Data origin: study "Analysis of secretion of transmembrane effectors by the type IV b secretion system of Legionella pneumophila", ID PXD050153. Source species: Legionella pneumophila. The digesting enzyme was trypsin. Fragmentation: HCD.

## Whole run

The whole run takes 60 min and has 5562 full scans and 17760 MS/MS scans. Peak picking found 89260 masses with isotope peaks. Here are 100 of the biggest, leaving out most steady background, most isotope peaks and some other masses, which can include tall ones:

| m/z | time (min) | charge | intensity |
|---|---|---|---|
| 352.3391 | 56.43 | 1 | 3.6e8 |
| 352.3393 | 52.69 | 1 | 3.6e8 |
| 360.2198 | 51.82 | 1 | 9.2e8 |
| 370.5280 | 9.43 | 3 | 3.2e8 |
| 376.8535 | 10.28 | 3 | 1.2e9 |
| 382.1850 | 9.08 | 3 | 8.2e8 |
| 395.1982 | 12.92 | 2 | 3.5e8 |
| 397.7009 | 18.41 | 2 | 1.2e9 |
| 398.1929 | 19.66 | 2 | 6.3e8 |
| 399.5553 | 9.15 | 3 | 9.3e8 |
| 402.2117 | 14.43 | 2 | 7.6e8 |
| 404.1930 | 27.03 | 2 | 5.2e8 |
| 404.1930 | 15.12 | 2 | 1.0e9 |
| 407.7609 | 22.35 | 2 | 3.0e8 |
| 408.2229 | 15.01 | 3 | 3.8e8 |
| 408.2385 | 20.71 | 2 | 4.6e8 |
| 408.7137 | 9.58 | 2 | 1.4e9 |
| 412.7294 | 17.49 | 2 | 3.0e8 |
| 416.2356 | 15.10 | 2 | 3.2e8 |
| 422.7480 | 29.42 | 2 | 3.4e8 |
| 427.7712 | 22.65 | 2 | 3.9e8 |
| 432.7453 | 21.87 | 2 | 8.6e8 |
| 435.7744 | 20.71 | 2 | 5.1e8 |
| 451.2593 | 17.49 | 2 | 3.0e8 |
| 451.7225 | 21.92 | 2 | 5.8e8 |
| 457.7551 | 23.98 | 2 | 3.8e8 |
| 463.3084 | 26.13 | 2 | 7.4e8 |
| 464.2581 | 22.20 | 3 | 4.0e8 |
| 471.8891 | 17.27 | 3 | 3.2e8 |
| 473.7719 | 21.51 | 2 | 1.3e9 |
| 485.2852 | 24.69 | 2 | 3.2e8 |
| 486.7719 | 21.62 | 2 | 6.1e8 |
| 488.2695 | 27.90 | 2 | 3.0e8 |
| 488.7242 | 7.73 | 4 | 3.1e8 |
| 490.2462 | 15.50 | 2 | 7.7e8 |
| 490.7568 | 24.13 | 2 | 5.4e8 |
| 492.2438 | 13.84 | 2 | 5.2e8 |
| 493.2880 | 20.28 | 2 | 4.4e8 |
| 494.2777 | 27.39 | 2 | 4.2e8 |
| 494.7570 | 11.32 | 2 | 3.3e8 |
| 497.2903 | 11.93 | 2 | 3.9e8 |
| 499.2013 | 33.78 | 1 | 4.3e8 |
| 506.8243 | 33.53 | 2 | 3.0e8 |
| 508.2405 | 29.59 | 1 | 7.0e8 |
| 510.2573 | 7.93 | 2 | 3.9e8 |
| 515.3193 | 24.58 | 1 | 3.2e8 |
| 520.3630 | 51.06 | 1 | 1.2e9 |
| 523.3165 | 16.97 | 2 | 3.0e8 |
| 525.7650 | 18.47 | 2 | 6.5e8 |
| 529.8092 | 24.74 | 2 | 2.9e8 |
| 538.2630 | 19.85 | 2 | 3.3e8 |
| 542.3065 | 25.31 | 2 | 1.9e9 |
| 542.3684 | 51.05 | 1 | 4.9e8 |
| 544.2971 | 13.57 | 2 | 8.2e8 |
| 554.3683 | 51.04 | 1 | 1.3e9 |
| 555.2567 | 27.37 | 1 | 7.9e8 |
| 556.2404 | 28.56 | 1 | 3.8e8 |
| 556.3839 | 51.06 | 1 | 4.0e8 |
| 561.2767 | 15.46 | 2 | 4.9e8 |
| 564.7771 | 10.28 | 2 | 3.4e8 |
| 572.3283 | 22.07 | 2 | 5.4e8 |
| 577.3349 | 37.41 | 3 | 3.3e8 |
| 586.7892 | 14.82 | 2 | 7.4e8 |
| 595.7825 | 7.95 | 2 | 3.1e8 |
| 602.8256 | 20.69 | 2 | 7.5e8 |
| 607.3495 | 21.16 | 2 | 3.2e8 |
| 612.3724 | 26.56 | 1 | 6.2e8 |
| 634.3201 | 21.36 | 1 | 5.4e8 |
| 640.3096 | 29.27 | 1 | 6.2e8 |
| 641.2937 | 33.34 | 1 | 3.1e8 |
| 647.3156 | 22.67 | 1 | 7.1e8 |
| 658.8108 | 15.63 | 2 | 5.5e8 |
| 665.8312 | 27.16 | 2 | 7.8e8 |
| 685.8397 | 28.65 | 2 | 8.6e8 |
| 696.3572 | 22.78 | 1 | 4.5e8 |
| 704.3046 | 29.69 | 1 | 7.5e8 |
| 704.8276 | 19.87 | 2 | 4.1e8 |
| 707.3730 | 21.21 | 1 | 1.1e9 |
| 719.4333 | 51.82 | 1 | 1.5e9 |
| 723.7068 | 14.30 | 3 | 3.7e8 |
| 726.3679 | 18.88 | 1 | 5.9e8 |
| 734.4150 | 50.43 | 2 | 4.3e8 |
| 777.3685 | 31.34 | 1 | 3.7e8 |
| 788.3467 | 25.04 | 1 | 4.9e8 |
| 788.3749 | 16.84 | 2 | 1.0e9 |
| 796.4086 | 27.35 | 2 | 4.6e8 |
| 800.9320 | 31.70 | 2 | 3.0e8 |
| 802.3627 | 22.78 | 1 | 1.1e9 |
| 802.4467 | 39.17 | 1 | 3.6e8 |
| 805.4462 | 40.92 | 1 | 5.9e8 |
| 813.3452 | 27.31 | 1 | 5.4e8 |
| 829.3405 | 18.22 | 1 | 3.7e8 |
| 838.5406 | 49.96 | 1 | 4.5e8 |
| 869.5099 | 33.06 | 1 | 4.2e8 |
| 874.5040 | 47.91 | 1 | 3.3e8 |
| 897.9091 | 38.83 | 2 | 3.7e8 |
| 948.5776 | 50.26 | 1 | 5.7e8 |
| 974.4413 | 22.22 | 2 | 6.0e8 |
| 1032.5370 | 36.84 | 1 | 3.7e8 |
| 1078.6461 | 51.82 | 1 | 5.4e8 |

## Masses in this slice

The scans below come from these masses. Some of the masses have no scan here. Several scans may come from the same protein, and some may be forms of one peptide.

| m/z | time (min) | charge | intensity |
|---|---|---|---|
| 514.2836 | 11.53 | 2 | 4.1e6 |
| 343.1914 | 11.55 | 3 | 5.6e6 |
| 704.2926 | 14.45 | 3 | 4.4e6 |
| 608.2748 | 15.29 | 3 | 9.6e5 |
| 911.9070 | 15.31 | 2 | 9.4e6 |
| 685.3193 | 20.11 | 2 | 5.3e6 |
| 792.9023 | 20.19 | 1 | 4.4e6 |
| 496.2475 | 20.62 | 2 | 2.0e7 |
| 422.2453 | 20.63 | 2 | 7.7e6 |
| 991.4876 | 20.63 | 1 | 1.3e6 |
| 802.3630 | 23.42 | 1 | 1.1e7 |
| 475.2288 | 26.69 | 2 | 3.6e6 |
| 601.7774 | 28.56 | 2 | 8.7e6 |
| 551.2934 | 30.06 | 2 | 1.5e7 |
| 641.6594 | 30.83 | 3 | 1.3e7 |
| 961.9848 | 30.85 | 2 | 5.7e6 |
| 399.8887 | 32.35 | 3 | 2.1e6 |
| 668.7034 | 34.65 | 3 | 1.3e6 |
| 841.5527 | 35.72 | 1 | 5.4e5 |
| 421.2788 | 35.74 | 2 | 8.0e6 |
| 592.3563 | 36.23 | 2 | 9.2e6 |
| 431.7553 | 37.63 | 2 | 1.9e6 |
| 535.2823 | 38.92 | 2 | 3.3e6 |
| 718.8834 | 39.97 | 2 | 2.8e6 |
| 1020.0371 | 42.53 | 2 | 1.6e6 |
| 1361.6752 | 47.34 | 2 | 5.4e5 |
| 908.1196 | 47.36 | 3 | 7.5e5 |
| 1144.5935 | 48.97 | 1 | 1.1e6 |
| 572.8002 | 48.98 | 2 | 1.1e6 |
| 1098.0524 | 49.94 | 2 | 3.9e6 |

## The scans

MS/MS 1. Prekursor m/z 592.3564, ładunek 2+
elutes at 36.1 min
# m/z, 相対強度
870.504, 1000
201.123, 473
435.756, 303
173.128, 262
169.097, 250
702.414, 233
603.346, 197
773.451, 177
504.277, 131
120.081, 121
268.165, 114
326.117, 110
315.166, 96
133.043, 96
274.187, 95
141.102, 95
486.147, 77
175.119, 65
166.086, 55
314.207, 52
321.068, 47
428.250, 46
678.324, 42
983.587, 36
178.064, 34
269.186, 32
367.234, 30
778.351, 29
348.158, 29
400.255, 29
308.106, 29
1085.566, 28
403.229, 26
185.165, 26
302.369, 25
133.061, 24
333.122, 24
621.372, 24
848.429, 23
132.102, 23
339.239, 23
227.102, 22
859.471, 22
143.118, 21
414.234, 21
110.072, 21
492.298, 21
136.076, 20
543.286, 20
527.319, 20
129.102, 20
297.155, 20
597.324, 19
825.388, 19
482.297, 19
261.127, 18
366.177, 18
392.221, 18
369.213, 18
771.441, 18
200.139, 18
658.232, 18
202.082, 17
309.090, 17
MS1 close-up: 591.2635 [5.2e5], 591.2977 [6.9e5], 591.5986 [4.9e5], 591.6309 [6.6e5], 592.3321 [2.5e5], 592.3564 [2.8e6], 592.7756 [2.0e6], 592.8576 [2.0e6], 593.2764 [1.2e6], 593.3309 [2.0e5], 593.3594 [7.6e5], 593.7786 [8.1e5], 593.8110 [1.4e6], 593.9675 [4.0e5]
First choice: SLLPTLGDLVR
Match probability: 70%
Lower-ranked matches: none in contention
Protein: HIT domain-containing protein (O6C86_13560, A0AAP3HFE5), if the peptide is right
Peak annotations:
* 173.128 = a(2)
* 175.119 = y(1)
* 201.123 = b(2)
* 274.187 = y(2)
* 314.207 = b(3)
* 369.213 = int PTLG
* 435.756 = y(8)^2
* 492.298 = y(9)^2
* 597.324 = int PTLGDL
* 773.451 = y(7)
* 870.504 = y(8)
* 983.587 = y(9)

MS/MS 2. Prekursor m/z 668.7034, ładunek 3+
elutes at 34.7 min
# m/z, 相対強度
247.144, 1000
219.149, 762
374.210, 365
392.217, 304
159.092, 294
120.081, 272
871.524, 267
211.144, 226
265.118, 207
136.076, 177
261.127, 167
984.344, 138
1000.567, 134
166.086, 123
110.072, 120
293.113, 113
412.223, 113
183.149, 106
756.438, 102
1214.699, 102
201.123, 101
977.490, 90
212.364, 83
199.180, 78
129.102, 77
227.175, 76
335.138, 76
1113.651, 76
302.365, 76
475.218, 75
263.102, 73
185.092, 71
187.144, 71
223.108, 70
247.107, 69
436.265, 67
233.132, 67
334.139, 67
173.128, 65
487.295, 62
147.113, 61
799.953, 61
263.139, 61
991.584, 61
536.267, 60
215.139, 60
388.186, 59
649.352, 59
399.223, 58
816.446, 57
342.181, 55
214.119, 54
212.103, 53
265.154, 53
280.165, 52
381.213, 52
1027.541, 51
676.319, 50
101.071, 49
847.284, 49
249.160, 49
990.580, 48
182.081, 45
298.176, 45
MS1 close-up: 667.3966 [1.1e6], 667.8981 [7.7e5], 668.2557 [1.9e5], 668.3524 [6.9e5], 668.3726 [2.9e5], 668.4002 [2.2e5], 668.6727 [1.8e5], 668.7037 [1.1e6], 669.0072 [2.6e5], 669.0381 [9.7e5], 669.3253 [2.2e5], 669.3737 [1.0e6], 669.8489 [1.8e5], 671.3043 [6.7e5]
First choice: EYISPSLTIEPAIESVKK
Match probability: 90%
Lower-ranked matches: none in contention
Protein: Class I SAM-dependent methyltransferase (JBJ86_03265, A0AAN5PEX7)
Peak annotations:
* 129.102 = y(1)-H2O
* 136.076 = immonium Y
* 147.113 = y(1)
* 265.118 = a(2)
* 293.113 = b(2)
* 388.186 = b(3)-H2O
* 436.265 = y(8)^2
* 475.218 = b(4)-H2O
* 756.438 = y(14)^2
* 799.953 = y(15)^2
* 871.524 = y(8)
* 1000.567 = y(9)
* 1113.651 = y(10)
* 1214.699 = y(11)

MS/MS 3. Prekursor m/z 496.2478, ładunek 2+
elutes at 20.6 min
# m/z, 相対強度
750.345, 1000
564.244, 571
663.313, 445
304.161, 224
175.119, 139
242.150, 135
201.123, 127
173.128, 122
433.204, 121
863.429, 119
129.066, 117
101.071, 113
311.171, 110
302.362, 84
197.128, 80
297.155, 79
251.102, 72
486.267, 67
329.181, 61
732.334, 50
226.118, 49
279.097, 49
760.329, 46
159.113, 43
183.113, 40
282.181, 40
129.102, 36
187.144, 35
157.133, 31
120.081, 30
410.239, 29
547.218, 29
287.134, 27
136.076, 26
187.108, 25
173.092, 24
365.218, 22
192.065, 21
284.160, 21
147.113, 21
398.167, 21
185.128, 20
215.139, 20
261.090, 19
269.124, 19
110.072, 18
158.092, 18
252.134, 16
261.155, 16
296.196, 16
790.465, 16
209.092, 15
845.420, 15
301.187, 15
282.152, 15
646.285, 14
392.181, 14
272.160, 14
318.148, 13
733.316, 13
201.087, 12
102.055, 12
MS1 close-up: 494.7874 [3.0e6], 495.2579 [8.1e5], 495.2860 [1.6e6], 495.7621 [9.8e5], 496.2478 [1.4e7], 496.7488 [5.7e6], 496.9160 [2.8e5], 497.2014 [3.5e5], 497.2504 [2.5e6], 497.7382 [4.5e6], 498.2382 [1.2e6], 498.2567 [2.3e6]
First choice: GALSVMEER
Match probability: 99%
Lower-ranked matches: none in contention
Protein: Small ribosomal subunit protein uS7 (rpsG, Q5ZYP7)
Peak annotations:
* 101.071 = a(2)
* 102.055 = immonium E
* 129.066 = b(2)
* 157.133 = int AL-CO
* 158.092 = y(1)-NH3
* 159.113 = int SV-CO
* 173.128 = int LS-CO
* 175.119 = y(1)
* 183.113 = int LS-H2O
* 185.128 = int AL
* 187.108 = int SV
* 201.123 = int LS
* 242.150 = b(3)
* 261.090 = int ME
* 272.160 = int ALS
* 287.134 = y(2)-NH3
* 301.187 = a(4)
* 304.161 = y(2)
* 311.171 = b(4)-H2O
* 318.148 = int SVM
* 329.181 = b(4)
* 410.239 = b(5)-H2O
* 433.204 = y(3)
* 547.218 = y(4)-NH3
* 564.244 = y(4)
* 646.285 = y(5)-NH3
* 663.313 = y(5)
* 732.334 = y(6)-H2O
* 733.316 = y(6)-NH3
* 750.345 = y(6)
* 845.420 = y(7)-H2O
* 863.429 = y(7)

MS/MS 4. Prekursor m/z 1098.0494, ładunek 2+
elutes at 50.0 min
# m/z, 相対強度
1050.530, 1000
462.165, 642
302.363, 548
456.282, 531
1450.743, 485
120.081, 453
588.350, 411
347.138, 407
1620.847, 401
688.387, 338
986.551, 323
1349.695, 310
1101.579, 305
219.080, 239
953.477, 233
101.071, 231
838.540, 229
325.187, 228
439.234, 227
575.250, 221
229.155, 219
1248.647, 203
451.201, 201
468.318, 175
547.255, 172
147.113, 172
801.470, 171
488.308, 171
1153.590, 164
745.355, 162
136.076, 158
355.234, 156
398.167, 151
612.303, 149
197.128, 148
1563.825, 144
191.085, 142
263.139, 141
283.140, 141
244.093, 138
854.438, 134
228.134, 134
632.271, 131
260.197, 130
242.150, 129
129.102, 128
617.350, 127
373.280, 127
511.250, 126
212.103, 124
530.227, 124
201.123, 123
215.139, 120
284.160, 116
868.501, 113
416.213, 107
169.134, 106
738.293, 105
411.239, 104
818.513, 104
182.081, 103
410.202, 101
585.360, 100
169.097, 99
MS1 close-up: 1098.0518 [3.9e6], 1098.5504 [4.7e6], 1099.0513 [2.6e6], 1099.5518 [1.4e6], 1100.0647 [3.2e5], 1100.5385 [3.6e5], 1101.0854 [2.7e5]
First choice: M[Oxidation]AQDLGLTTFDGQIAEDLLK
Match probability: 99%
Lower-ranked matches: none in contention
Protein: Cytochrome c1 (C3928_14380, A0A2S6EVF1)
Peak annotations:
* 101.071 = immonium Q
* 120.081 = immonium F
* 129.102 = y(1)-H2O
* 147.113 = y(1)
* 191.085 = a(2)
* 197.128 = int LT-H2O
* 215.139 = int LT
* 219.080 = b(2)
* 242.150 = int QI
* 244.093 = int QD
* 260.197 = y(2)
* 283.140 = b(3)-CH4SO
* 347.138 = b(3)
* 373.280 = y(3)
* 398.167 = b(4)-CH4SO
* 462.165 = b(4)
* 488.308 = y(4)
* 511.250 = b(5)-CH4SO
* 547.255 = a(5)
* 575.250 = b(5)
* 617.350 = y(5)
* 632.271 = b(6)
* 688.387 = y(6)
* 745.355 = b(7)
* 801.470 = y(7)
* 986.551 = y(9)
* 1101.579 = y(10)
* 1248.647 = y(11)
* 1349.695 = y(12)
* 1450.743 = y(13)
* 1563.825 = y(14)
* 1620.847 = y(15)

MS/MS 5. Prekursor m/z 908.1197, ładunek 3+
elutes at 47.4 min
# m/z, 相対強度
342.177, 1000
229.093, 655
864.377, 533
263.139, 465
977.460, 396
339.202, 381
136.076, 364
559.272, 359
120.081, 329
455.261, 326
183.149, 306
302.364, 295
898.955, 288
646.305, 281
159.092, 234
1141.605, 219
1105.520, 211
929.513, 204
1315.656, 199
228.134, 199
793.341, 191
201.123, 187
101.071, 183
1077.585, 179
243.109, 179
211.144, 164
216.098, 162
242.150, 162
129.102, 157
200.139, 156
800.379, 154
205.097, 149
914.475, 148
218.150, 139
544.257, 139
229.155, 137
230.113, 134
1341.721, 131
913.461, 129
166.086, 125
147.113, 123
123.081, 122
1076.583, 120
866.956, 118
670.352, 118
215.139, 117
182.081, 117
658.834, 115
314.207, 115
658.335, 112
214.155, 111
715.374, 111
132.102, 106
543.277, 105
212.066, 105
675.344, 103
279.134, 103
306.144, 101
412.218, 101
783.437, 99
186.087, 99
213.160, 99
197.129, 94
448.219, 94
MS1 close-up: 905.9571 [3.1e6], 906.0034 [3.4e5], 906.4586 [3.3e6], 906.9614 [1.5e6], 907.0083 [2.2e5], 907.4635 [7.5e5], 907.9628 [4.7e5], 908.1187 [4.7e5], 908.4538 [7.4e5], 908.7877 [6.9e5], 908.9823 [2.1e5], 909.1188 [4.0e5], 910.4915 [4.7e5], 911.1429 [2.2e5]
First choice: NNLIFTQANIYDPIQIAM[Oxidation]SPEDAK
Match probability: 99%
Lower-ranked matches: none in contention
Protein: Cytochrome c1 (C3928_14380, A0A2S6EVF1)
Peak annotations:
* 101.071 = immonium Q
* 120.081 = immonium F
* 129.102 = y(1)-H2O
* 136.076 = immonium Y
* 147.113 = y(1)
* 183.149 = int PI-CO
* 186.087 = int AN
* 200.139 = y(2)-H2O
* 201.123 = y(2)-NH3
* 211.144 = int PI
* 212.066 = b(2)-NH3
* 214.155 = int IQ-CO
* 218.150 = y(2)
* 228.134 = int NL
* 229.093 = b(2)
* 230.113 = int TQ
* 242.150 = int IQ
* 339.202 = int PIQ
* 342.177 = b(3)
* 448.219 = int FTQA
* 455.261 = b(4)
* 544.257 = y(10)-H2O^2
* 559.272 = y(5)
* 646.305 = y(6)
* 658.335 = y(12)^2
* 658.834 = y(12)^2 M+1
* 793.341 = y(7)
* 800.379 = y(8)-CH4SO
* 864.377 = y(8)
* 913.461 = y(9)-CH4SO
* 977.460 = y(9)
* 1105.520 = y(10)
* 1315.656 = y(12)

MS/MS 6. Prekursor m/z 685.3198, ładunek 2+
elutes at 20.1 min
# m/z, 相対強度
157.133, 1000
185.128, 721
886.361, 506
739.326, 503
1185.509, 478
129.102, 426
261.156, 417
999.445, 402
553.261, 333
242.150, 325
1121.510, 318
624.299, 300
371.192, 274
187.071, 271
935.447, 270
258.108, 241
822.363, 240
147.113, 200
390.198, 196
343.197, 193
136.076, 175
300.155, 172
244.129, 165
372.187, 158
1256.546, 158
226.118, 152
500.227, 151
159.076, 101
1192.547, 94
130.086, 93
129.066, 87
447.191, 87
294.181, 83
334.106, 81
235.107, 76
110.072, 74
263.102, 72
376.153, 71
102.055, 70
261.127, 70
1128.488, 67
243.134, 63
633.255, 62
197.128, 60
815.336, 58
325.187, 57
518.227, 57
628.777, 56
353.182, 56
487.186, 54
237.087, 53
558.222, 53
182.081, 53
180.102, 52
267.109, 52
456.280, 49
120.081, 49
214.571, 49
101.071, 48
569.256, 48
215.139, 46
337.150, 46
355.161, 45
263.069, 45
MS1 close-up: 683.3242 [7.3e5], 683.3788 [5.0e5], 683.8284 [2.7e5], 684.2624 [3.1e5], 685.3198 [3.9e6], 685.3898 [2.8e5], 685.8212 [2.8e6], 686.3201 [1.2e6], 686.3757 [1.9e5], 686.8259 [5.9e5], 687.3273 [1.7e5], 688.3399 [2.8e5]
First choice: LAGELM[Oxidation]DAYENK
Match probability: 99%
Lower-ranked matches: none in contention
Protein: Small ribosomal subunit protein uS7 (rpsG, Q5ZYP7)
Peak annotations:
* 101.071 = int AG-CO
* 102.055 = immonium E
* 129.066 = int AG
* 129.102 = y(1)-H2O
* 130.086 = y(1)-NH3
* 136.076 = immonium Y
* 147.113 = y(1)
* 157.133 = a(2)
* 159.076 = int GE-CO
* 185.128 = b(2)
* 187.071 = int GE
* 215.139 = int EL-CO
* 235.107 = int AY
* 242.150 = b(3)
* 243.134 = int EL
* 244.129 = y(2)-NH3
* 258.108 = int AGE
* 261.127 = int LM[Oxidation]
* 261.156 = y(2)
* 263.069 = int M[Oxidation]D
* 300.155 = int GEL
* 334.106 = int M[Oxidation]DA
* 343.197 = a(4)
* 353.182 = b(4)-H2O
* 371.192 = b(4)
* 372.187 = y(3)-H2O
* 376.153 = int LM[Oxidation]D
* 390.198 = y(3)
* 447.191 = int GELM[Oxidation]
* 500.227 = y(8)^2
* 553.261 = y(4)
* 624.299 = y(5)
* 628.777 = y(11)^2
* 739.326 = y(6)
* 822.363 = y(7)-CH4SO
* 886.361 = y(7)
* 935.447 = y(8)-CH4SO
* 999.445 = y(8)
* 1121.510 = y(10)-CH4SO
* 1128.488 = y(9)
* 1185.509 = y(10)
* 1192.547 = y(11)-CH4SO
* 1256.546 = y(11)

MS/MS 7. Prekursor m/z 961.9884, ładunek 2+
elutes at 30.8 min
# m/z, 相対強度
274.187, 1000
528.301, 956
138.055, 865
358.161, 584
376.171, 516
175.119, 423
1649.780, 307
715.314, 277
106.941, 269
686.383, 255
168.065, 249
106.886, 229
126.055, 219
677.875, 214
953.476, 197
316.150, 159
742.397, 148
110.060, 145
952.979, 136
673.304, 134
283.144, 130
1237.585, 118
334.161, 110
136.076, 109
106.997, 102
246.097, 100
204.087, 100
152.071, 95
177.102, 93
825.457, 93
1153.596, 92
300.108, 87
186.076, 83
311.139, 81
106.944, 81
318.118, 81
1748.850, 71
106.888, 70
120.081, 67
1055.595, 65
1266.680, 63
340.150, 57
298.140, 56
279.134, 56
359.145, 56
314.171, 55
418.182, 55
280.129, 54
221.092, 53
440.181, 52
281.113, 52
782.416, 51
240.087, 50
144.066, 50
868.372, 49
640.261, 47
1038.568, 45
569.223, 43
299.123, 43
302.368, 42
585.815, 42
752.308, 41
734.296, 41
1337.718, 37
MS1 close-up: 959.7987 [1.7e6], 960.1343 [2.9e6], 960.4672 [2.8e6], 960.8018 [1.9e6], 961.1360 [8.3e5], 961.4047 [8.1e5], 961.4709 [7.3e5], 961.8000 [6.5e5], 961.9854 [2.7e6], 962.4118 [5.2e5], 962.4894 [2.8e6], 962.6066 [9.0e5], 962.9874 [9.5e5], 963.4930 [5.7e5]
First choice: YFEEALDNVRPSVEVR
Match probability: 99%
Lower-ranked matches: none in contention
Protein: Small ribosomal subunit protein uS7 (rpsG, Q5ZYP7)
Peak annotations:
* 120.081 = immonium F
* 136.076 = immonium Y
* 175.119 = y(1)
* 274.187 = y(2)
* 283.144 = a(2)
* 298.140 = int SVE-H2O
* 311.139 = b(2)
* 314.171 = int EAL
* 316.150 = int SVE
* 440.181 = b(3)
* 528.301 = y(9)^2
* 569.223 = b(4)
* 585.815 = y(10)^2
* 640.261 = b(5)
* 677.875 = y(12)^2
* 686.383 = y(6)
* 742.397 = y(13)^2
* 825.457 = y(7)-NH3
* 868.372 = b(7)
* 952.979 = precursor-H2O^2
* 953.476 = precursor-NH3^2
* 1038.568 = y(9)-NH3
* 1055.595 = y(9)
* 1153.596 = y(10)-NH3
* 1237.585 = b(10)
* 1266.680 = y(11)-NH3
* 1337.718 = y(12)-NH3
* 1649.780 = b(14)
* 1748.850 = b(15)

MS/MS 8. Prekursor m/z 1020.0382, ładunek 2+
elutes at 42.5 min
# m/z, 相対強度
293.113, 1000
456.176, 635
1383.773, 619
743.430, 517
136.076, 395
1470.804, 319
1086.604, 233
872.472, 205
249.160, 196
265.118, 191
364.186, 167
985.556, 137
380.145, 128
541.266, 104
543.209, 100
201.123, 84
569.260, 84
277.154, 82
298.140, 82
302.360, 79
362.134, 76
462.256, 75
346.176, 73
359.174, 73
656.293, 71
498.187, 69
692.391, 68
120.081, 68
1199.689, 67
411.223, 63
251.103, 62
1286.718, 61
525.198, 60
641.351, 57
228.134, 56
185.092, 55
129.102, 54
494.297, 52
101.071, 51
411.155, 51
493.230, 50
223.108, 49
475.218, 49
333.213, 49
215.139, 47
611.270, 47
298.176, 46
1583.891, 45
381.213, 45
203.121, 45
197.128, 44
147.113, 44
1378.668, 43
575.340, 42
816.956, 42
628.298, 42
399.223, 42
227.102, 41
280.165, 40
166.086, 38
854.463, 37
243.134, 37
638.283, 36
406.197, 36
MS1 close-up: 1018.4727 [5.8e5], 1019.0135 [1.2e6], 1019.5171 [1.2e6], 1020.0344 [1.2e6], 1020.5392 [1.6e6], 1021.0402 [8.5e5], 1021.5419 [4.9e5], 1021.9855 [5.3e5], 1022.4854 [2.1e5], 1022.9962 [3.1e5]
First choice: YEYISPSLTIEPAIESVK
Match probability: 99%
Lower-ranked matches: none in contention
Protein: Class I SAM-dependent methyltransferase (JBJ86_03265, A0AAN5PEX7)
Peak annotations:
* 129.102 = y(1)-H2O
* 136.076 = immonium Y
* 147.113 = y(1)
* 185.092 = int SP
* 197.128 = int LT-H2O
* 201.123 = int IS
* 215.139 = int LT
* 227.102 = int EP
* 243.134 = int IE
* 249.160 = int YI-CO
* 265.118 = a(2)
* 277.154 = int YI
* 280.165 = int ISP-H2O
* 293.113 = b(2)
* 298.140 = int EPA
* 298.176 = int ISP
* 333.213 = y(3)
* 346.176 = int YIS-H2O
* 364.186 = int YIS
* 399.223 = int PSLT
* 406.197 = int EYI
* 411.223 = int IEPA
* 456.176 = b(3)
* 462.256 = y(4)
* 493.230 = int EYIS
* 541.266 = a(4)
* 569.260 = b(4)
* 575.340 = y(5)
* 628.298 = a(5)
* 638.283 = b(5)-H2O
* 641.351 = int PSLTIE
* 656.293 = b(5)
* 692.391 = y(13)^2
* 743.430 = y(7)
* 854.463 = y(8)-H2O
* 872.472 = y(8)
* 985.556 = y(9)
* 1086.604 = y(10)
* 1199.689 = y(11)
* 1286.718 = y(12)
* 1383.773 = y(13)
* 1470.804 = y(14)
* 1583.891 = y(15)

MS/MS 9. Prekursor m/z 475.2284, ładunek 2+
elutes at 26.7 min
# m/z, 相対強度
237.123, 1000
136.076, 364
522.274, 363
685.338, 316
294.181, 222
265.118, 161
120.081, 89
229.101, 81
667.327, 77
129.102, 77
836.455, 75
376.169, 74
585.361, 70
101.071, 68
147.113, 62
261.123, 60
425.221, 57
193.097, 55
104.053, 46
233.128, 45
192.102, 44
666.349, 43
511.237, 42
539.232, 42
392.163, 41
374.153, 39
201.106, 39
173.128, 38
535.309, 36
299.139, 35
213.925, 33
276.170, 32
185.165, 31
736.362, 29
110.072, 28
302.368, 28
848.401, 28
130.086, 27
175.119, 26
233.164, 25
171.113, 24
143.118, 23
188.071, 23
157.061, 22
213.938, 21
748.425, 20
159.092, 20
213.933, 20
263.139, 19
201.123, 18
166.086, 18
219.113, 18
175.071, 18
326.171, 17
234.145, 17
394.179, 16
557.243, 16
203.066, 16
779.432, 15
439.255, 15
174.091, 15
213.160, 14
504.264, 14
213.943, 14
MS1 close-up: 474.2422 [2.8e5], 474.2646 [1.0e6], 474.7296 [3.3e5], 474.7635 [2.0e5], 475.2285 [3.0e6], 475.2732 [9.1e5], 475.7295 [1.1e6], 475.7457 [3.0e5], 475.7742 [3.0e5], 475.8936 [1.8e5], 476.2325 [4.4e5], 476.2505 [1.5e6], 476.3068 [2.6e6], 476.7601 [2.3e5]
First choice: TYYPMFK
Match probability: 99%
Lower-ranked matches: none in contention
Protein: Phosphatidylcholine synthase (pcsA, Q5ZV56)
Peak annotations:
* 104.053 = immonium M
* 120.081 = immonium F
* 129.102 = y(1)-H2O
* 130.086 = y(1)-NH3
* 136.076 = immonium Y
* 147.113 = y(1)
* 201.106 = int PM-CO
* 229.101 = int PM
* 233.128 = int YP-CO
* 237.123 = a(2)
* 261.123 = int YP
* 265.118 = b(2)
* 276.170 = y(2)-H2O
* 294.181 = y(2)
* 376.169 = int PMF
* 392.163 = int YPM
* 425.221 = y(3)
* 504.264 = y(4)-H2O
* 522.274 = y(4)
* 539.232 = int YPMF
* 685.338 = y(5)
* 848.401 = y(6)

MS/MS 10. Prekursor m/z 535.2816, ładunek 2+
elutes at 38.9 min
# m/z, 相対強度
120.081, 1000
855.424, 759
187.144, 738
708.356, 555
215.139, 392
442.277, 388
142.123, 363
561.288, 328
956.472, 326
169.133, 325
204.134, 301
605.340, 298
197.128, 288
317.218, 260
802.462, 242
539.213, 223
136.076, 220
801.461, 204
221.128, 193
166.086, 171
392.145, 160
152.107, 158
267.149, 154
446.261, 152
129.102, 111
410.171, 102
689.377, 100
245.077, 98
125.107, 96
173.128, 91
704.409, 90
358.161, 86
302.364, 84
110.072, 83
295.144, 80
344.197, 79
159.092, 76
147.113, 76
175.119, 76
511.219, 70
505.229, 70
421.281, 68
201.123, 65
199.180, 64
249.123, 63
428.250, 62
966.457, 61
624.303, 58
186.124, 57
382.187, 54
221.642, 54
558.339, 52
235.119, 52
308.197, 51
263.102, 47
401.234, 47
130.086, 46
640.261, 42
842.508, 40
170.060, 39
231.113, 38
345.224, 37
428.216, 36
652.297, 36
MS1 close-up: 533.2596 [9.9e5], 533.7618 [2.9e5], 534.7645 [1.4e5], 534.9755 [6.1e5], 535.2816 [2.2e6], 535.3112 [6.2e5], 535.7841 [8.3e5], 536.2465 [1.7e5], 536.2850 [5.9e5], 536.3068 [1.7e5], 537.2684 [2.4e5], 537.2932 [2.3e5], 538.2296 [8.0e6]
First choice: LTFFDEIGK
Match probability: 99%
Lower-ranked matches: none in contention
Protein: Class I SAM-dependent methyltransferase (JBJ86_03265, A0AAN5PEX7)
Peak annotations:
* 120.081 = immonium F
* 129.102 = y(1)-H2O
* 130.086 = y(1)-NH3
* 147.113 = y(1)
* 186.124 = y(2)-H2O
* 187.144 = a(2)
* 197.128 = b(2)-H2O
* 204.134 = y(2)
* 215.139 = b(2)
* 221.128 = int TF-CO
* 231.113 = int TF-H2O
* 245.077 = int DE
* 249.123 = int TF
* 263.102 = int FD
* 267.149 = int FF-CO
* 295.144 = int FF
* 317.218 = y(3)
* 344.197 = b(3)-H2O
* 358.161 = int DEI
* 392.145 = int FDE
* 410.171 = int FFD
* 428.216 = y(7)^2
* 428.250 = y(4)-H2O
* 446.261 = y(4)
* 505.229 = int FDEI
* 511.219 = int TFFD
* 539.213 = int FFDE
* 561.288 = y(5)
* 624.303 = b(5)
* 708.356 = y(6)
* 855.424 = y(7)
* 956.472 = y(8)

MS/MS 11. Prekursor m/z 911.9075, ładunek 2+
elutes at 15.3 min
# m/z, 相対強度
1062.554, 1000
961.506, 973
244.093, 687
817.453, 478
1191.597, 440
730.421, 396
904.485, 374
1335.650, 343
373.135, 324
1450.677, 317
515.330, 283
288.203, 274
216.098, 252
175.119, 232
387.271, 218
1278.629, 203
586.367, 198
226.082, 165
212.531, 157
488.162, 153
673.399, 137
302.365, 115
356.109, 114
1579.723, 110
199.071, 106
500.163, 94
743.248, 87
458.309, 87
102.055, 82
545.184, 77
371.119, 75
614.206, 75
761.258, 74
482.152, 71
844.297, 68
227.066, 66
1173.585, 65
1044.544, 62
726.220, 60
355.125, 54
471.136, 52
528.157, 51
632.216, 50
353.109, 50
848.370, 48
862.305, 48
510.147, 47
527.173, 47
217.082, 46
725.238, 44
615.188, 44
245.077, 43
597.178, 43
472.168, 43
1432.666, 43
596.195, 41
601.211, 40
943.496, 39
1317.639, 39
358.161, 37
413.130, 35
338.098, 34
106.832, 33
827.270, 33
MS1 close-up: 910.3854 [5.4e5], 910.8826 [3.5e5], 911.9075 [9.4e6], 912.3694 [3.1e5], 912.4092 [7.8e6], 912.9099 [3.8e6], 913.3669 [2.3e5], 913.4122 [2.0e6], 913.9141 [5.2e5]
First choice: NEEDGSETGSSGSAGAVLR
Match probability: 99%
Lower-ranked matches: none in contention
Protein: Small ribosomal subunit protein uS7 (rpsG, Q5ZYP7)
Peak annotations:
* 102.055 = immonium E
* 175.119 = y(1)
* 199.071 = int SE-H2O
* 216.098 = a(2)
* 217.082 = int SE
* 226.082 = b(2)-H2O
* 227.066 = b(2)-NH3
* 244.093 = b(2)
* 245.077 = int ED
* 288.203 = y(2)
* 355.125 = b(3)-H2O
* 356.109 = b(3)-NH3
* 373.135 = b(3)
* 387.271 = y(3)
* 458.309 = y(4)
* 471.136 = b(4)-NH3
* 488.162 = b(4)
* 515.330 = y(5)
* 527.173 = b(5)-H2O
* 528.157 = b(5)-NH3
* 545.184 = b(5)
* 586.367 = y(6)
* 614.206 = b(6)-H2O
* 615.188 = b(6)-NH3
* 632.216 = b(6)
* 673.399 = y(7)
* 730.421 = y(8)
* 743.248 = b(7)-H2O
* 761.258 = b(7)
* 817.453 = y(9)
* 844.297 = b(8)-H2O
* 862.305 = b(8)
* 904.485 = y(10)
* 943.496 = y(11)-H2O
* 961.506 = y(11)
* 1044.544 = y(12)-H2O
* 1062.554 = y(12)
* 1173.585 = y(13)-H2O
* 1191.597 = y(13)
* 1278.629 = y(14)
* 1317.639 = y(15)-H2O
* 1335.650 = y(15)
* 1432.666 = y(16)-H2O
* 1450.677 = y(16)
* 1579.723 = y(17)

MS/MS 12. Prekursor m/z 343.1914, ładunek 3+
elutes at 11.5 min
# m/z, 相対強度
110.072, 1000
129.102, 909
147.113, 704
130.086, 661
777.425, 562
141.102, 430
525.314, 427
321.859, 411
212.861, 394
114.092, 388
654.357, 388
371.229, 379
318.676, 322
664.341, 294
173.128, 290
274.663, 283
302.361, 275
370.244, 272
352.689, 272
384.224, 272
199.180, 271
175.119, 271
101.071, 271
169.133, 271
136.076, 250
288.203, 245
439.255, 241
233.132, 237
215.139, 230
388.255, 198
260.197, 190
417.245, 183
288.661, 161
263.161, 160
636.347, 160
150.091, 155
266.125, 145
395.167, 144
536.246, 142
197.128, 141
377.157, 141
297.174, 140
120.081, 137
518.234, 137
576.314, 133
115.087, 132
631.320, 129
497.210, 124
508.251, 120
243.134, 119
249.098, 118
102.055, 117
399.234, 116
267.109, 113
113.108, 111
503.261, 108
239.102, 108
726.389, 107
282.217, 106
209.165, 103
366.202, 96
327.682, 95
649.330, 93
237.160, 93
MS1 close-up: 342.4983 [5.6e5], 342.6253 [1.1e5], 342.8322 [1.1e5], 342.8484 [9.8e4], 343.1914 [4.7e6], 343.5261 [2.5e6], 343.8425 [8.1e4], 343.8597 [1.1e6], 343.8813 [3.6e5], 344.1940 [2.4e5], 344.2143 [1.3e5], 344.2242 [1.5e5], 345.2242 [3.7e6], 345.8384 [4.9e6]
First choice: M[Oxidation]LIEHQIK
Match probability: 99%
Lower-ranked matches: none in contention
Protein: Class I SAM-dependent methyltransferase (JBJ86_03265, A0AAN5PEX7)
Peak annotations:
* 101.071 = immonium Q
* 102.055 = immonium E
* 110.072 = immonium H
* 129.102 = y(1)-H2O
* 130.086 = y(1)-NH3
* 147.113 = y(1)
* 197.128 = b(2)-CH4SO
* 233.132 = a(2)
* 260.197 = y(2)
* 263.161 = y(4)^2
* 318.676 = y(5)-H2O^2
* 321.859 = precursor-CH4SO^3
* 327.682 = y(5)^2
* 370.244 = y(3)-H2O
* 371.229 = y(3)-NH3
* 377.157 = int EHQ-H2O
* 384.224 = y(6)^2
* 388.255 = y(3)
* 395.167 = int EHQ
* 439.255 = b(4)-CH4SO
* 508.251 = int IEHQ
* 525.314 = y(4)
* 576.314 = b(5)-CH4SO
* 636.347 = y(5)-H2O
* 654.357 = y(5)

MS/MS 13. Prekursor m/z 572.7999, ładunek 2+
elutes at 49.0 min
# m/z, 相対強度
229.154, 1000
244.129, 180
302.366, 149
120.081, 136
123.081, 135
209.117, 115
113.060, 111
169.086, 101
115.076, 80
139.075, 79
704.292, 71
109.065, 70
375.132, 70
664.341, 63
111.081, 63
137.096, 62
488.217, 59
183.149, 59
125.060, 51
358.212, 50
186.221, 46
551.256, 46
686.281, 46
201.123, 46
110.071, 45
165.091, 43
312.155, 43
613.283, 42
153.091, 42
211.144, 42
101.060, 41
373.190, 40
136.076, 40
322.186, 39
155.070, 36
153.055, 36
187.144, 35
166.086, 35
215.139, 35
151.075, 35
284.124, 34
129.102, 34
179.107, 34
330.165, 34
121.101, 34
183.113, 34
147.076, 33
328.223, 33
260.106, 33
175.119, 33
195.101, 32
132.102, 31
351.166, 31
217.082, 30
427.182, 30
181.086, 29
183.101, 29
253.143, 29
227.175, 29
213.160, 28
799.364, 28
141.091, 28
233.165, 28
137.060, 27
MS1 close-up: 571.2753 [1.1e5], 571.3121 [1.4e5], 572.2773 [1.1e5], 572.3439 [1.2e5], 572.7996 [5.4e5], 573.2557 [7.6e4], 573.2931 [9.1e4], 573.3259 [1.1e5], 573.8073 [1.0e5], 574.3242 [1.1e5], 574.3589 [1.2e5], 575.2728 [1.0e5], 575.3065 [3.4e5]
First choice: DTLDC[Carbamidomethyl]VIVPL
Match probability: 99%
Lower-ranked matches: none in contention
Protein: Class I SAM-dependent methyltransferase (JBJ86_03265, A0AAN5PEX7)
Peak annotations:
* 132.102 = y(1)
* 211.144 = y(2)-H2O
* 217.082 = b(2)
* 229.154 = y(2)
* 312.155 = b(3)-H2O
* 328.223 = y(3)
* 330.165 = b(3)
* 373.190 = int C[Carbamidomethyl]VI
* 375.132 = int DC[Carbamidomethyl]V
* 427.182 = b(4)-H2O
* 488.217 = int LDC[Carbamidomethyl]V
* 686.281 = b(6)-H2O
* 704.292 = b(6)
* 799.364 = b(7)-H2O

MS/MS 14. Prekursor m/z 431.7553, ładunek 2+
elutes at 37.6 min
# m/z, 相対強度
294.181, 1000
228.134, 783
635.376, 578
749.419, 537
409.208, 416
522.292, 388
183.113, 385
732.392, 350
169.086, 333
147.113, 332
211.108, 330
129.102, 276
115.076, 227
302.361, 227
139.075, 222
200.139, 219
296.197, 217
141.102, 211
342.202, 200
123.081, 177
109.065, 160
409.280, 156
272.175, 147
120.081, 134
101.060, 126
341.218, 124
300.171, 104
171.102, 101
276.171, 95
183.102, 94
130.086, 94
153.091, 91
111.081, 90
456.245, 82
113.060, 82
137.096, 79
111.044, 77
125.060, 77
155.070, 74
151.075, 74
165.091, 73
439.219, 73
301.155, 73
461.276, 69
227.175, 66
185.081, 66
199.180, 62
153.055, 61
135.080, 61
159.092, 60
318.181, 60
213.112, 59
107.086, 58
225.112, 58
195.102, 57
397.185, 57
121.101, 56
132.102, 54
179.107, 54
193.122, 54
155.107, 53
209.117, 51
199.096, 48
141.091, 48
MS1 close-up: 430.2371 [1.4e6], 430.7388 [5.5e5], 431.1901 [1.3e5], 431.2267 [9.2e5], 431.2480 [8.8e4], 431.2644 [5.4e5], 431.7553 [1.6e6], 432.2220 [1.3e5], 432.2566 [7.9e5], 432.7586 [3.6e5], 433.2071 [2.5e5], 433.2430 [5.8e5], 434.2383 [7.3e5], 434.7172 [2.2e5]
First choice: LNLLDFK
Match probability: 99%
Lower-ranked matches: none in contention
Protein: Class I SAM-dependent methyltransferase (JBJ86_03265, A0AAN5PEX7)
Peak annotations:
* 120.081 = immonium F
* 129.102 = y(1)-H2O
* 130.086 = y(1)-NH3
* 147.113 = y(1)
* 199.180 = int LL-CO
* 200.139 = a(2)
* 211.108 = b(2)-NH3
* 227.175 = int LL
* 228.134 = b(2)
* 276.171 = y(2)-H2O
* 294.181 = y(2)
* 341.218 = b(3)
* 342.202 = int LLD
* 409.208 = y(3)
* 456.245 = int NLLD
* 522.292 = y(4)
* 635.376 = y(5)
* 732.392 = y(6)-NH3
* 749.419 = y(6)

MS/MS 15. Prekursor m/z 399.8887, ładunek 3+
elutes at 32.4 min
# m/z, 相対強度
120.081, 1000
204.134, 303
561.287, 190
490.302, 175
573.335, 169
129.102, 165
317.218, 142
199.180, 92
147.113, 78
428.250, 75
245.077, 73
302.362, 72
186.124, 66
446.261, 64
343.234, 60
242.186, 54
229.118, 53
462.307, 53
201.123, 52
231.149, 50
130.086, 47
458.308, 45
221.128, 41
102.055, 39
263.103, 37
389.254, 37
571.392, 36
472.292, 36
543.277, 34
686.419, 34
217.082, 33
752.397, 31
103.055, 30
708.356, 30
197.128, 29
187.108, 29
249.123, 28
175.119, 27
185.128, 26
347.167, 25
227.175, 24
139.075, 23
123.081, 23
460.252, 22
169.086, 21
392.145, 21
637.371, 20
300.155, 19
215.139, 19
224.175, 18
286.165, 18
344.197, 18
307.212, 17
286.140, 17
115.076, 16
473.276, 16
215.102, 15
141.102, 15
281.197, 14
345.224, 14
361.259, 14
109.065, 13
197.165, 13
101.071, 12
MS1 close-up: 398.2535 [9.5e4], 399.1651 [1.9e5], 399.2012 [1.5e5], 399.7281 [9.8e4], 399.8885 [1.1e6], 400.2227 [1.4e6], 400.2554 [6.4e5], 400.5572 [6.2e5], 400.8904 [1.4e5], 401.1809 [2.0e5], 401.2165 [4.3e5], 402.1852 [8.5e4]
Against scan 10, this peptide measures about 128.10 Da heavier. Recurring here: that scan's y(1), y(2), y(3), y(4), y(5) and y(6). Shifted by that mass: scan 10's b(2) to 343.234 (b(3) here), b(5) to 752.397 (b(6) here).
First choice: KLTFFDEIGK
Match probability: 99%
Lower-ranked matches: none in contention
Protein: Class I SAM-dependent methyltransferase (JBJ86_03265, A0AAN5PEX7)
Peak annotations:
* 102.055 = immonium E
* 120.081 = immonium F
* 129.102 = y(1)-H2O
* 130.086 = y(1)-NH3
* 147.113 = y(1)
* 186.124 = y(2)-H2O
* 187.108 = y(2)-NH3
* 197.128 = int LT-H2O
* 204.134 = y(2)
* 215.139 = int LT
* 217.082 = int DE-CO
* 221.128 = int TF-CO
* 224.175 = b(2)-H2O
* 242.186 = b(2)
* 245.077 = int DE
* 249.123 = int TF
* 263.103 = int FD
* 300.155 = int EIG
* 317.218 = y(3)
* 343.234 = b(3)
* 392.145 = int FDE
* 428.250 = y(4)-H2O
* 446.261 = y(4)
* 462.307 = a(4)
* 472.292 = b(4)-H2O
* 473.276 = b(4)-NH3
* 490.302 = b(4)
* 543.277 = y(5)-H2O
* 561.287 = y(5)
* 637.371 = b(5)
* 708.356 = y(6)
* 752.397 = b(6)

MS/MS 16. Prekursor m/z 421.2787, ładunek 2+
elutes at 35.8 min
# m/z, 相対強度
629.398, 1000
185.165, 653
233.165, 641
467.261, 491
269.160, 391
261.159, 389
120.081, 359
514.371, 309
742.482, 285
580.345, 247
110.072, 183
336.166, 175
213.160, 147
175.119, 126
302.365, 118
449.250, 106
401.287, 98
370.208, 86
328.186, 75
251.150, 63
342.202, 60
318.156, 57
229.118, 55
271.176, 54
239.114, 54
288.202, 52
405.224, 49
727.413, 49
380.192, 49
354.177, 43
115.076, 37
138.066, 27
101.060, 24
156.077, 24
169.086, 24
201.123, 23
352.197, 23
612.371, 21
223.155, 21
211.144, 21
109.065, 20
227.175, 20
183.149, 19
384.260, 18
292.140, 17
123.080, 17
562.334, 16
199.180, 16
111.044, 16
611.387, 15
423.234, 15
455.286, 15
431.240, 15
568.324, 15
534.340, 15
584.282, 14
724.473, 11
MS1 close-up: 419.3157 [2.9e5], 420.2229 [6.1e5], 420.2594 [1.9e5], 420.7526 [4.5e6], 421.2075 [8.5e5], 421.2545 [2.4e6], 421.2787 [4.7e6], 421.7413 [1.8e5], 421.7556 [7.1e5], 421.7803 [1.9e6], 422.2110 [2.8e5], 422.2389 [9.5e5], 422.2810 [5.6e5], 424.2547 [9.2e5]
First choice: VLN[Deamidated]ILIR
Match probability: 99%
Lower-ranked matches: none in contention
Protein: Conjugative relaxase (JBK99_13440, A0AAN5Q5N9)
Peak annotations:
* 175.119 = y(1)
* 185.165 = a(2)
* 199.180 = int IL-CO
* 201.123 = int LN[Deamidated]-CO
* 213.160 = b(2)
* 227.175 = int IL
* 229.118 = int LN[Deamidated]
* 271.176 = y(2)-NH3
* 288.202 = y(2)
* 328.186 = b(3)
* 342.202 = int LN[Deamidated]I
* 384.260 = y(3)-NH3
* 401.287 = y(3)
* 455.286 = int LN[Deamidated]IL
* 514.371 = y(4)
* 612.371 = y(5)-NH3
* 629.398 = y(5)
* 742.482 = y(6)

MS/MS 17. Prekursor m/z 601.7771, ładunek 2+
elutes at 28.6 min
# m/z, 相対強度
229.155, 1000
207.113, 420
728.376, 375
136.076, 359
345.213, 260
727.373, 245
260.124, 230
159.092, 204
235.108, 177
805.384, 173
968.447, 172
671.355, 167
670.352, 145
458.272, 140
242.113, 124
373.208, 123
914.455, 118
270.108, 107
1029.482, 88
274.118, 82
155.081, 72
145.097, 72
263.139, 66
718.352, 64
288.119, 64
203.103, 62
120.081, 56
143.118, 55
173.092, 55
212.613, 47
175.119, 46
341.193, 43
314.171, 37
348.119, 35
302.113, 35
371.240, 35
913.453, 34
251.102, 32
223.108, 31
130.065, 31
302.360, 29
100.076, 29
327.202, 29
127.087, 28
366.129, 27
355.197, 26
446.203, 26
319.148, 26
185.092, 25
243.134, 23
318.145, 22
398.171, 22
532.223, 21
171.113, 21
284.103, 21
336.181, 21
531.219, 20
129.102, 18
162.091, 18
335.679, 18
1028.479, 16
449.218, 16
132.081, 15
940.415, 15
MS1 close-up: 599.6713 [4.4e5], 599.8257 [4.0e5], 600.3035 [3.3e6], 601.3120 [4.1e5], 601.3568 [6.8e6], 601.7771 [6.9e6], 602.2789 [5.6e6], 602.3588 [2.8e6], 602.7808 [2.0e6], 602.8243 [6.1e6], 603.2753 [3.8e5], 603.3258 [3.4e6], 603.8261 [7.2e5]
First choice: SFYSDPSRPF
Match probability: 45%
Lower-ranked matches: none in contention
Protein: Cytochrome c1 (C3928_14380, A0A2S6EVF1), if the peptide is right
Peak annotations:
* 120.081 = immonium F
* 136.076 = immonium Y
* 207.113 = a(2)
* 235.108 = b(2)
* 263.139 = y(2)
* 341.193 = int PSR
* 348.119 = int YSD-H2O
* 366.129 = int YSD
* 398.171 = b(3)
* 718.352 = y(6)
* 805.384 = y(7)
* 940.415 = b(8)
* 968.447 = y(8)

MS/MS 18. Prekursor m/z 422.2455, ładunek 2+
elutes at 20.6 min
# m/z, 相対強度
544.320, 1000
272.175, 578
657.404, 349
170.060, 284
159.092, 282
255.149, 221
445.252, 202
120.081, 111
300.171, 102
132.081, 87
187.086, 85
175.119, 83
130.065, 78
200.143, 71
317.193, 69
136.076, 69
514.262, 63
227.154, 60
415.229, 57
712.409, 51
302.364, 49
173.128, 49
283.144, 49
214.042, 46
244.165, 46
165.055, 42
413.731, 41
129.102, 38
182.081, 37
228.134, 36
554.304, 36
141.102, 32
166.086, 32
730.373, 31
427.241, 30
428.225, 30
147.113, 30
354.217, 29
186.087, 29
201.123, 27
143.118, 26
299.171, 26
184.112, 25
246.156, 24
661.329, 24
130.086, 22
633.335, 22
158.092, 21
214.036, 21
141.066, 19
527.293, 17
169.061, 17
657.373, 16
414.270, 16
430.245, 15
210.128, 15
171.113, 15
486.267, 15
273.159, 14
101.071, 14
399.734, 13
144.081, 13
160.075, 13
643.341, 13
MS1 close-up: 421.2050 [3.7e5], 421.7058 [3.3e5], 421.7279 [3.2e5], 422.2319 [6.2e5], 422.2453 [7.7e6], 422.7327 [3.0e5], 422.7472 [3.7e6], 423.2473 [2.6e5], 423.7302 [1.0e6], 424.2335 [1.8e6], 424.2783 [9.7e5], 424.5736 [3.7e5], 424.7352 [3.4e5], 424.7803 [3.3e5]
First choice: WIVQAAR
Match probability: 99%
Lower-ranked matches: none in contention
Protein: Small ribosomal subunit protein uS7 (rpsG, Q5ZYP7)
Peak annotations:
* 101.071 = immonium Q
* 158.092 = y(1)-NH3
* 159.092 = immonium W
* 175.119 = y(1)
* 228.134 = int VQ
* 246.156 = y(2)
* 272.175 = a(2)
* 299.171 = int VQA
* 300.171 = b(2)
* 317.193 = y(3)
* 413.731 = precursor-NH3^2
* 427.241 = y(4)-H2O
* 428.225 = y(4)-NH3
* 445.252 = y(4)
* 527.293 = b(4)
* 544.320 = y(5)
* 657.404 = y(6)

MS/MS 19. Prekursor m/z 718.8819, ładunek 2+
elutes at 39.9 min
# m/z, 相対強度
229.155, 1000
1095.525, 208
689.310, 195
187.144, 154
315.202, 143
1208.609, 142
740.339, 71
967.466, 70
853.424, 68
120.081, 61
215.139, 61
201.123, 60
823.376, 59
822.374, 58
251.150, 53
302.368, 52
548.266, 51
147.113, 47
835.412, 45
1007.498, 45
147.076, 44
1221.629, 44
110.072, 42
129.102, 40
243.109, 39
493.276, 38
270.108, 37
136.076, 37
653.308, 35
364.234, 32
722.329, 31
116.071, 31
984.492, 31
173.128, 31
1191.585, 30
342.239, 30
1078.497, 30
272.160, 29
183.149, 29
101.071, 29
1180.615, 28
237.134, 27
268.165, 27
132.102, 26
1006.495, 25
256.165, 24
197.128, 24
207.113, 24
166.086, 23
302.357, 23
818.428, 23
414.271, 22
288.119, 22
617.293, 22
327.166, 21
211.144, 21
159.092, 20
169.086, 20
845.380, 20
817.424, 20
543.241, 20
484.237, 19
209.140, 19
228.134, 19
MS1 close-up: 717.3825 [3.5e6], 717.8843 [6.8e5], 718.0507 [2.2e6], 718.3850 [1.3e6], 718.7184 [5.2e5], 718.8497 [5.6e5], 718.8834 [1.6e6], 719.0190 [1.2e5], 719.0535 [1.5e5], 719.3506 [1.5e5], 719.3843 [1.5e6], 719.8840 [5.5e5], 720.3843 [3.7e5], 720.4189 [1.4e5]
First choice: IHLEC[Carbamidomethyl]SLNQLPL
Match probability: 99%
Lower-ranked matches: none in contention
Protein: Class I SAM-dependent methyltransferase (JBJ86_03265, A0AAN5PEX7)
Peak annotations:
* 101.071 = immonium Q
* 110.072 = immonium H
* 132.102 = y(1)
* 173.128 = int SL-CO
* 201.123 = int SL
* 211.144 = y(2)-H2O
* 228.134 = int LN
* 229.155 = y(2)
* 243.109 = int NQ
* 251.150 = b(2)
* 342.239 = y(3)
* 364.234 = b(3)
* 484.237 = b(8)^2
* 493.276 = b(4)
* 548.266 = b(9)^2
* 653.308 = b(5)
* 722.329 = b(6)-H2O
* 740.339 = b(6)
* 835.412 = b(7)-H2O
* 853.424 = b(7)
* 967.466 = b(8)
* 1078.497 = b(9)-NH3
* 1095.525 = b(9)
* 1180.615 = a(10)
* 1191.585 = b(10)-NH3
* 1208.609 = b(10)

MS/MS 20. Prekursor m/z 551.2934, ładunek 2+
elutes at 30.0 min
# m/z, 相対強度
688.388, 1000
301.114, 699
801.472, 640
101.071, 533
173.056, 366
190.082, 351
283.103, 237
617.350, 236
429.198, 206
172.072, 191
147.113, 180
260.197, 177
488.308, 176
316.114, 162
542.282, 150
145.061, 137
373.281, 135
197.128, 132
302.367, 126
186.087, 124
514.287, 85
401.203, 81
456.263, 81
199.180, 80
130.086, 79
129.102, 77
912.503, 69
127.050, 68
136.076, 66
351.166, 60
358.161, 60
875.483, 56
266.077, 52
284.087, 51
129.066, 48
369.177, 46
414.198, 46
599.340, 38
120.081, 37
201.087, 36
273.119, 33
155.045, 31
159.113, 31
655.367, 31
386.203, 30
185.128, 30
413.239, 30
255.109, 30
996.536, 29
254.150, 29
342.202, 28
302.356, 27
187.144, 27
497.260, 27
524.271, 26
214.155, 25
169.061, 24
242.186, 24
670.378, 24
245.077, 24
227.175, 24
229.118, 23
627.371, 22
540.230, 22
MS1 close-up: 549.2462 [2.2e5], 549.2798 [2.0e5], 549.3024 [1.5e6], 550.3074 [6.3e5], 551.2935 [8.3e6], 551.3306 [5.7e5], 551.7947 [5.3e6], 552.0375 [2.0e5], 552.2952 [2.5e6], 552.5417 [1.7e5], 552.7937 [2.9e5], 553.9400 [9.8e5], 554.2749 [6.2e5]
Against scan 4, this peptide measures about 1093.51 Da lighter. Shared peaks include scan 4's y(1), y(2), y(3), y(4), y(5), y(6) and y(7).
First choice: DGQIAEDLLK
Match probability: 99%
Lower-ranked matches: none in contention
Protein: Cytochrome c1 (C3928_14380, A0A2S6EVF1)
Peak annotations:
* 101.071 = immonium Q
* 129.102 = y(1)-H2O
* 130.086 = y(1)-NH3
* 145.061 = a(2)
* 147.113 = y(1)
* 155.045 = b(2)-H2O
* 173.056 = b(2)
* 185.128 = int IA
* 186.087 = int GQ
* 199.180 = int LL-CO
* 201.087 = int AE
* 227.175 = int LL
* 229.118 = int DL
* 242.186 = y(2)-H2O
* 245.077 = int ED
* 260.197 = y(2)
* 273.119 = a(3)
* 283.103 = b(3)-H2O
* 284.087 = b(3)-NH3
* 301.114 = b(3)
* 316.114 = int AED
* 342.202 = int DLL
* 358.161 = int EDL
* 373.281 = y(3)
* 386.203 = a(4)
* 414.198 = b(4)
* 429.198 = int IAED
* 456.263 = y(8)-H2O^2
* 488.308 = y(4)
* 542.282 = precursor-H2O^2
* 599.340 = y(5)-H2O
* 617.350 = y(5)
* 670.378 = y(6)-H2O
* 688.388 = y(6)
* 801.472 = y(7)
* 912.503 = y(8)-NH3

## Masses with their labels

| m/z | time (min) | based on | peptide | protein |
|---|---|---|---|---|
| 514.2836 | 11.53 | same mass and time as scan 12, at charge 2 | M[Oxidation]LIEHQIK | Class I SAM-dependent methyltransferase (A0AAN5PEX7) |
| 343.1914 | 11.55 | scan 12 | M[Oxidation]LIEHQIK | Class I SAM-dependent methyltransferase (A0AAN5PEX7) |
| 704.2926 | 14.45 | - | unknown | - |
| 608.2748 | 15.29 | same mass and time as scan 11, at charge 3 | NEEDGSETGSSGSAGAVLR | rpsG |
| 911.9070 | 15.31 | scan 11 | NEEDGSETGSSGSAGAVLR | rpsG |
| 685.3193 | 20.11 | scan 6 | LAGELM[Oxidation]DAYENK | rpsG |
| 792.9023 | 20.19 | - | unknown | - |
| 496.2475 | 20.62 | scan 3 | GALSVMEER | rpsG |
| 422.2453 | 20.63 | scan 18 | WIVQAAR | rpsG |
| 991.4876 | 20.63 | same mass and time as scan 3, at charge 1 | GALSVMEER | rpsG |
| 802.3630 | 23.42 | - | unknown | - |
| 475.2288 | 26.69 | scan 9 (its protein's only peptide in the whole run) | TYYPMFK | pcsA (rests on one peptide) |
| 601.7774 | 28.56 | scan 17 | SFYSDPSRPF (only a guess) | Cytochrome c1 (A0A2S6EVF1), if the peptide is right |
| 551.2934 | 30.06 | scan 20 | DGQIAEDLLK | Cytochrome c1 (A0A2S6EVF1) |
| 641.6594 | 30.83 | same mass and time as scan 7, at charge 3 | YFEEALDNVRPSVEVR | rpsG |
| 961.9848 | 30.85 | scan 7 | YFEEALDNVRPSVEVR | rpsG |
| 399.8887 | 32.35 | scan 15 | KLTFFDEIGK | Class I SAM-dependent methyltransferase (A0AAN5PEX7) |
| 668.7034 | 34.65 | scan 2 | EYISPSLTIEPAIESVKK | Class I SAM-dependent methyltransferase (A0AAN5PEX7) |
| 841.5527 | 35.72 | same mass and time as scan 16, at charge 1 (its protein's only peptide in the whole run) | VLN[Deamidated]ILIR | Conjugative relaxase (A0AAN5Q5N9) (rests on one peptide) |
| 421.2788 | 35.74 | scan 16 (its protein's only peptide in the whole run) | VLN[Deamidated]ILIR | Conjugative relaxase (A0AAN5Q5N9) (rests on one peptide) |
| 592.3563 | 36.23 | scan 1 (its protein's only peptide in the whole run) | SLLPTLGDLVR (uncertain) | HIT domain-containing protein (A0AAP3HFE5), if the peptide is right (rests on one peptide) |
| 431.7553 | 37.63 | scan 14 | LNLLDFK | Class I SAM-dependent methyltransferase (A0AAN5PEX7) |
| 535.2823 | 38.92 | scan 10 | LTFFDEIGK | Class I SAM-dependent methyltransferase (A0AAN5PEX7) |
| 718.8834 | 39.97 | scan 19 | IHLEC[Carbamidomethyl]SLNQLPL | Class I SAM-dependent methyltransferase (A0AAN5PEX7) |
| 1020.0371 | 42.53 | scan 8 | YEYISPSLTIEPAIESVK | Class I SAM-dependent methyltransferase (A0AAN5PEX7) |
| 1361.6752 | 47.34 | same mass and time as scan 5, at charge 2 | NNLIFTQANIYDPIQIAM[Oxidation]SPEDAK | Cytochrome c1 (A0A2S6EVF1) |
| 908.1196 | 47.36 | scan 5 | NNLIFTQANIYDPIQIAM[Oxidation]SPEDAK | Cytochrome c1 (A0A2S6EVF1) |
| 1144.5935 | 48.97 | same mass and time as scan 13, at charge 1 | DTLDC[Carbamidomethyl]VIVPL | Class I SAM-dependent methyltransferase (A0AAN5PEX7) |
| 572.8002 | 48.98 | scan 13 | DTLDC[Carbamidomethyl]VIVPL | Class I SAM-dependent methyltransferase (A0AAN5PEX7) |
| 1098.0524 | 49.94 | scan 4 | M[Oxidation]AQDLGLTTFDGQIAEDLLK | Cytochrome c1 (A0A2S6EVF1) |

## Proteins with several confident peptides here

- Scans 2, 8, 10, 12, 13, 14, 15 and 19: 8 peptides of Class I SAM-dependent methyltransferase (JBJ86_03265, A0AAN5PEX7). These scans cover residues 1-8, 57-63, 77-88, 91-100, 192-201 and 218-236 of its 247 residues.
- Scans 3, 6, 7, 11 and 18: 5 peptides of Small ribosomal subunit protein uS7 (rpsG, Q5ZYP7). These scans cover residues 45-53, 60-94, 121-127 and 138-149 of its 175 residues.
- Scans 4, 5 and 20: 3 peptides of Cytochrome c1 (C3928_14380, A0A2S6EVF1). These scans cover residues 67-110 of its 248 residues. Scan 17 may belong here too.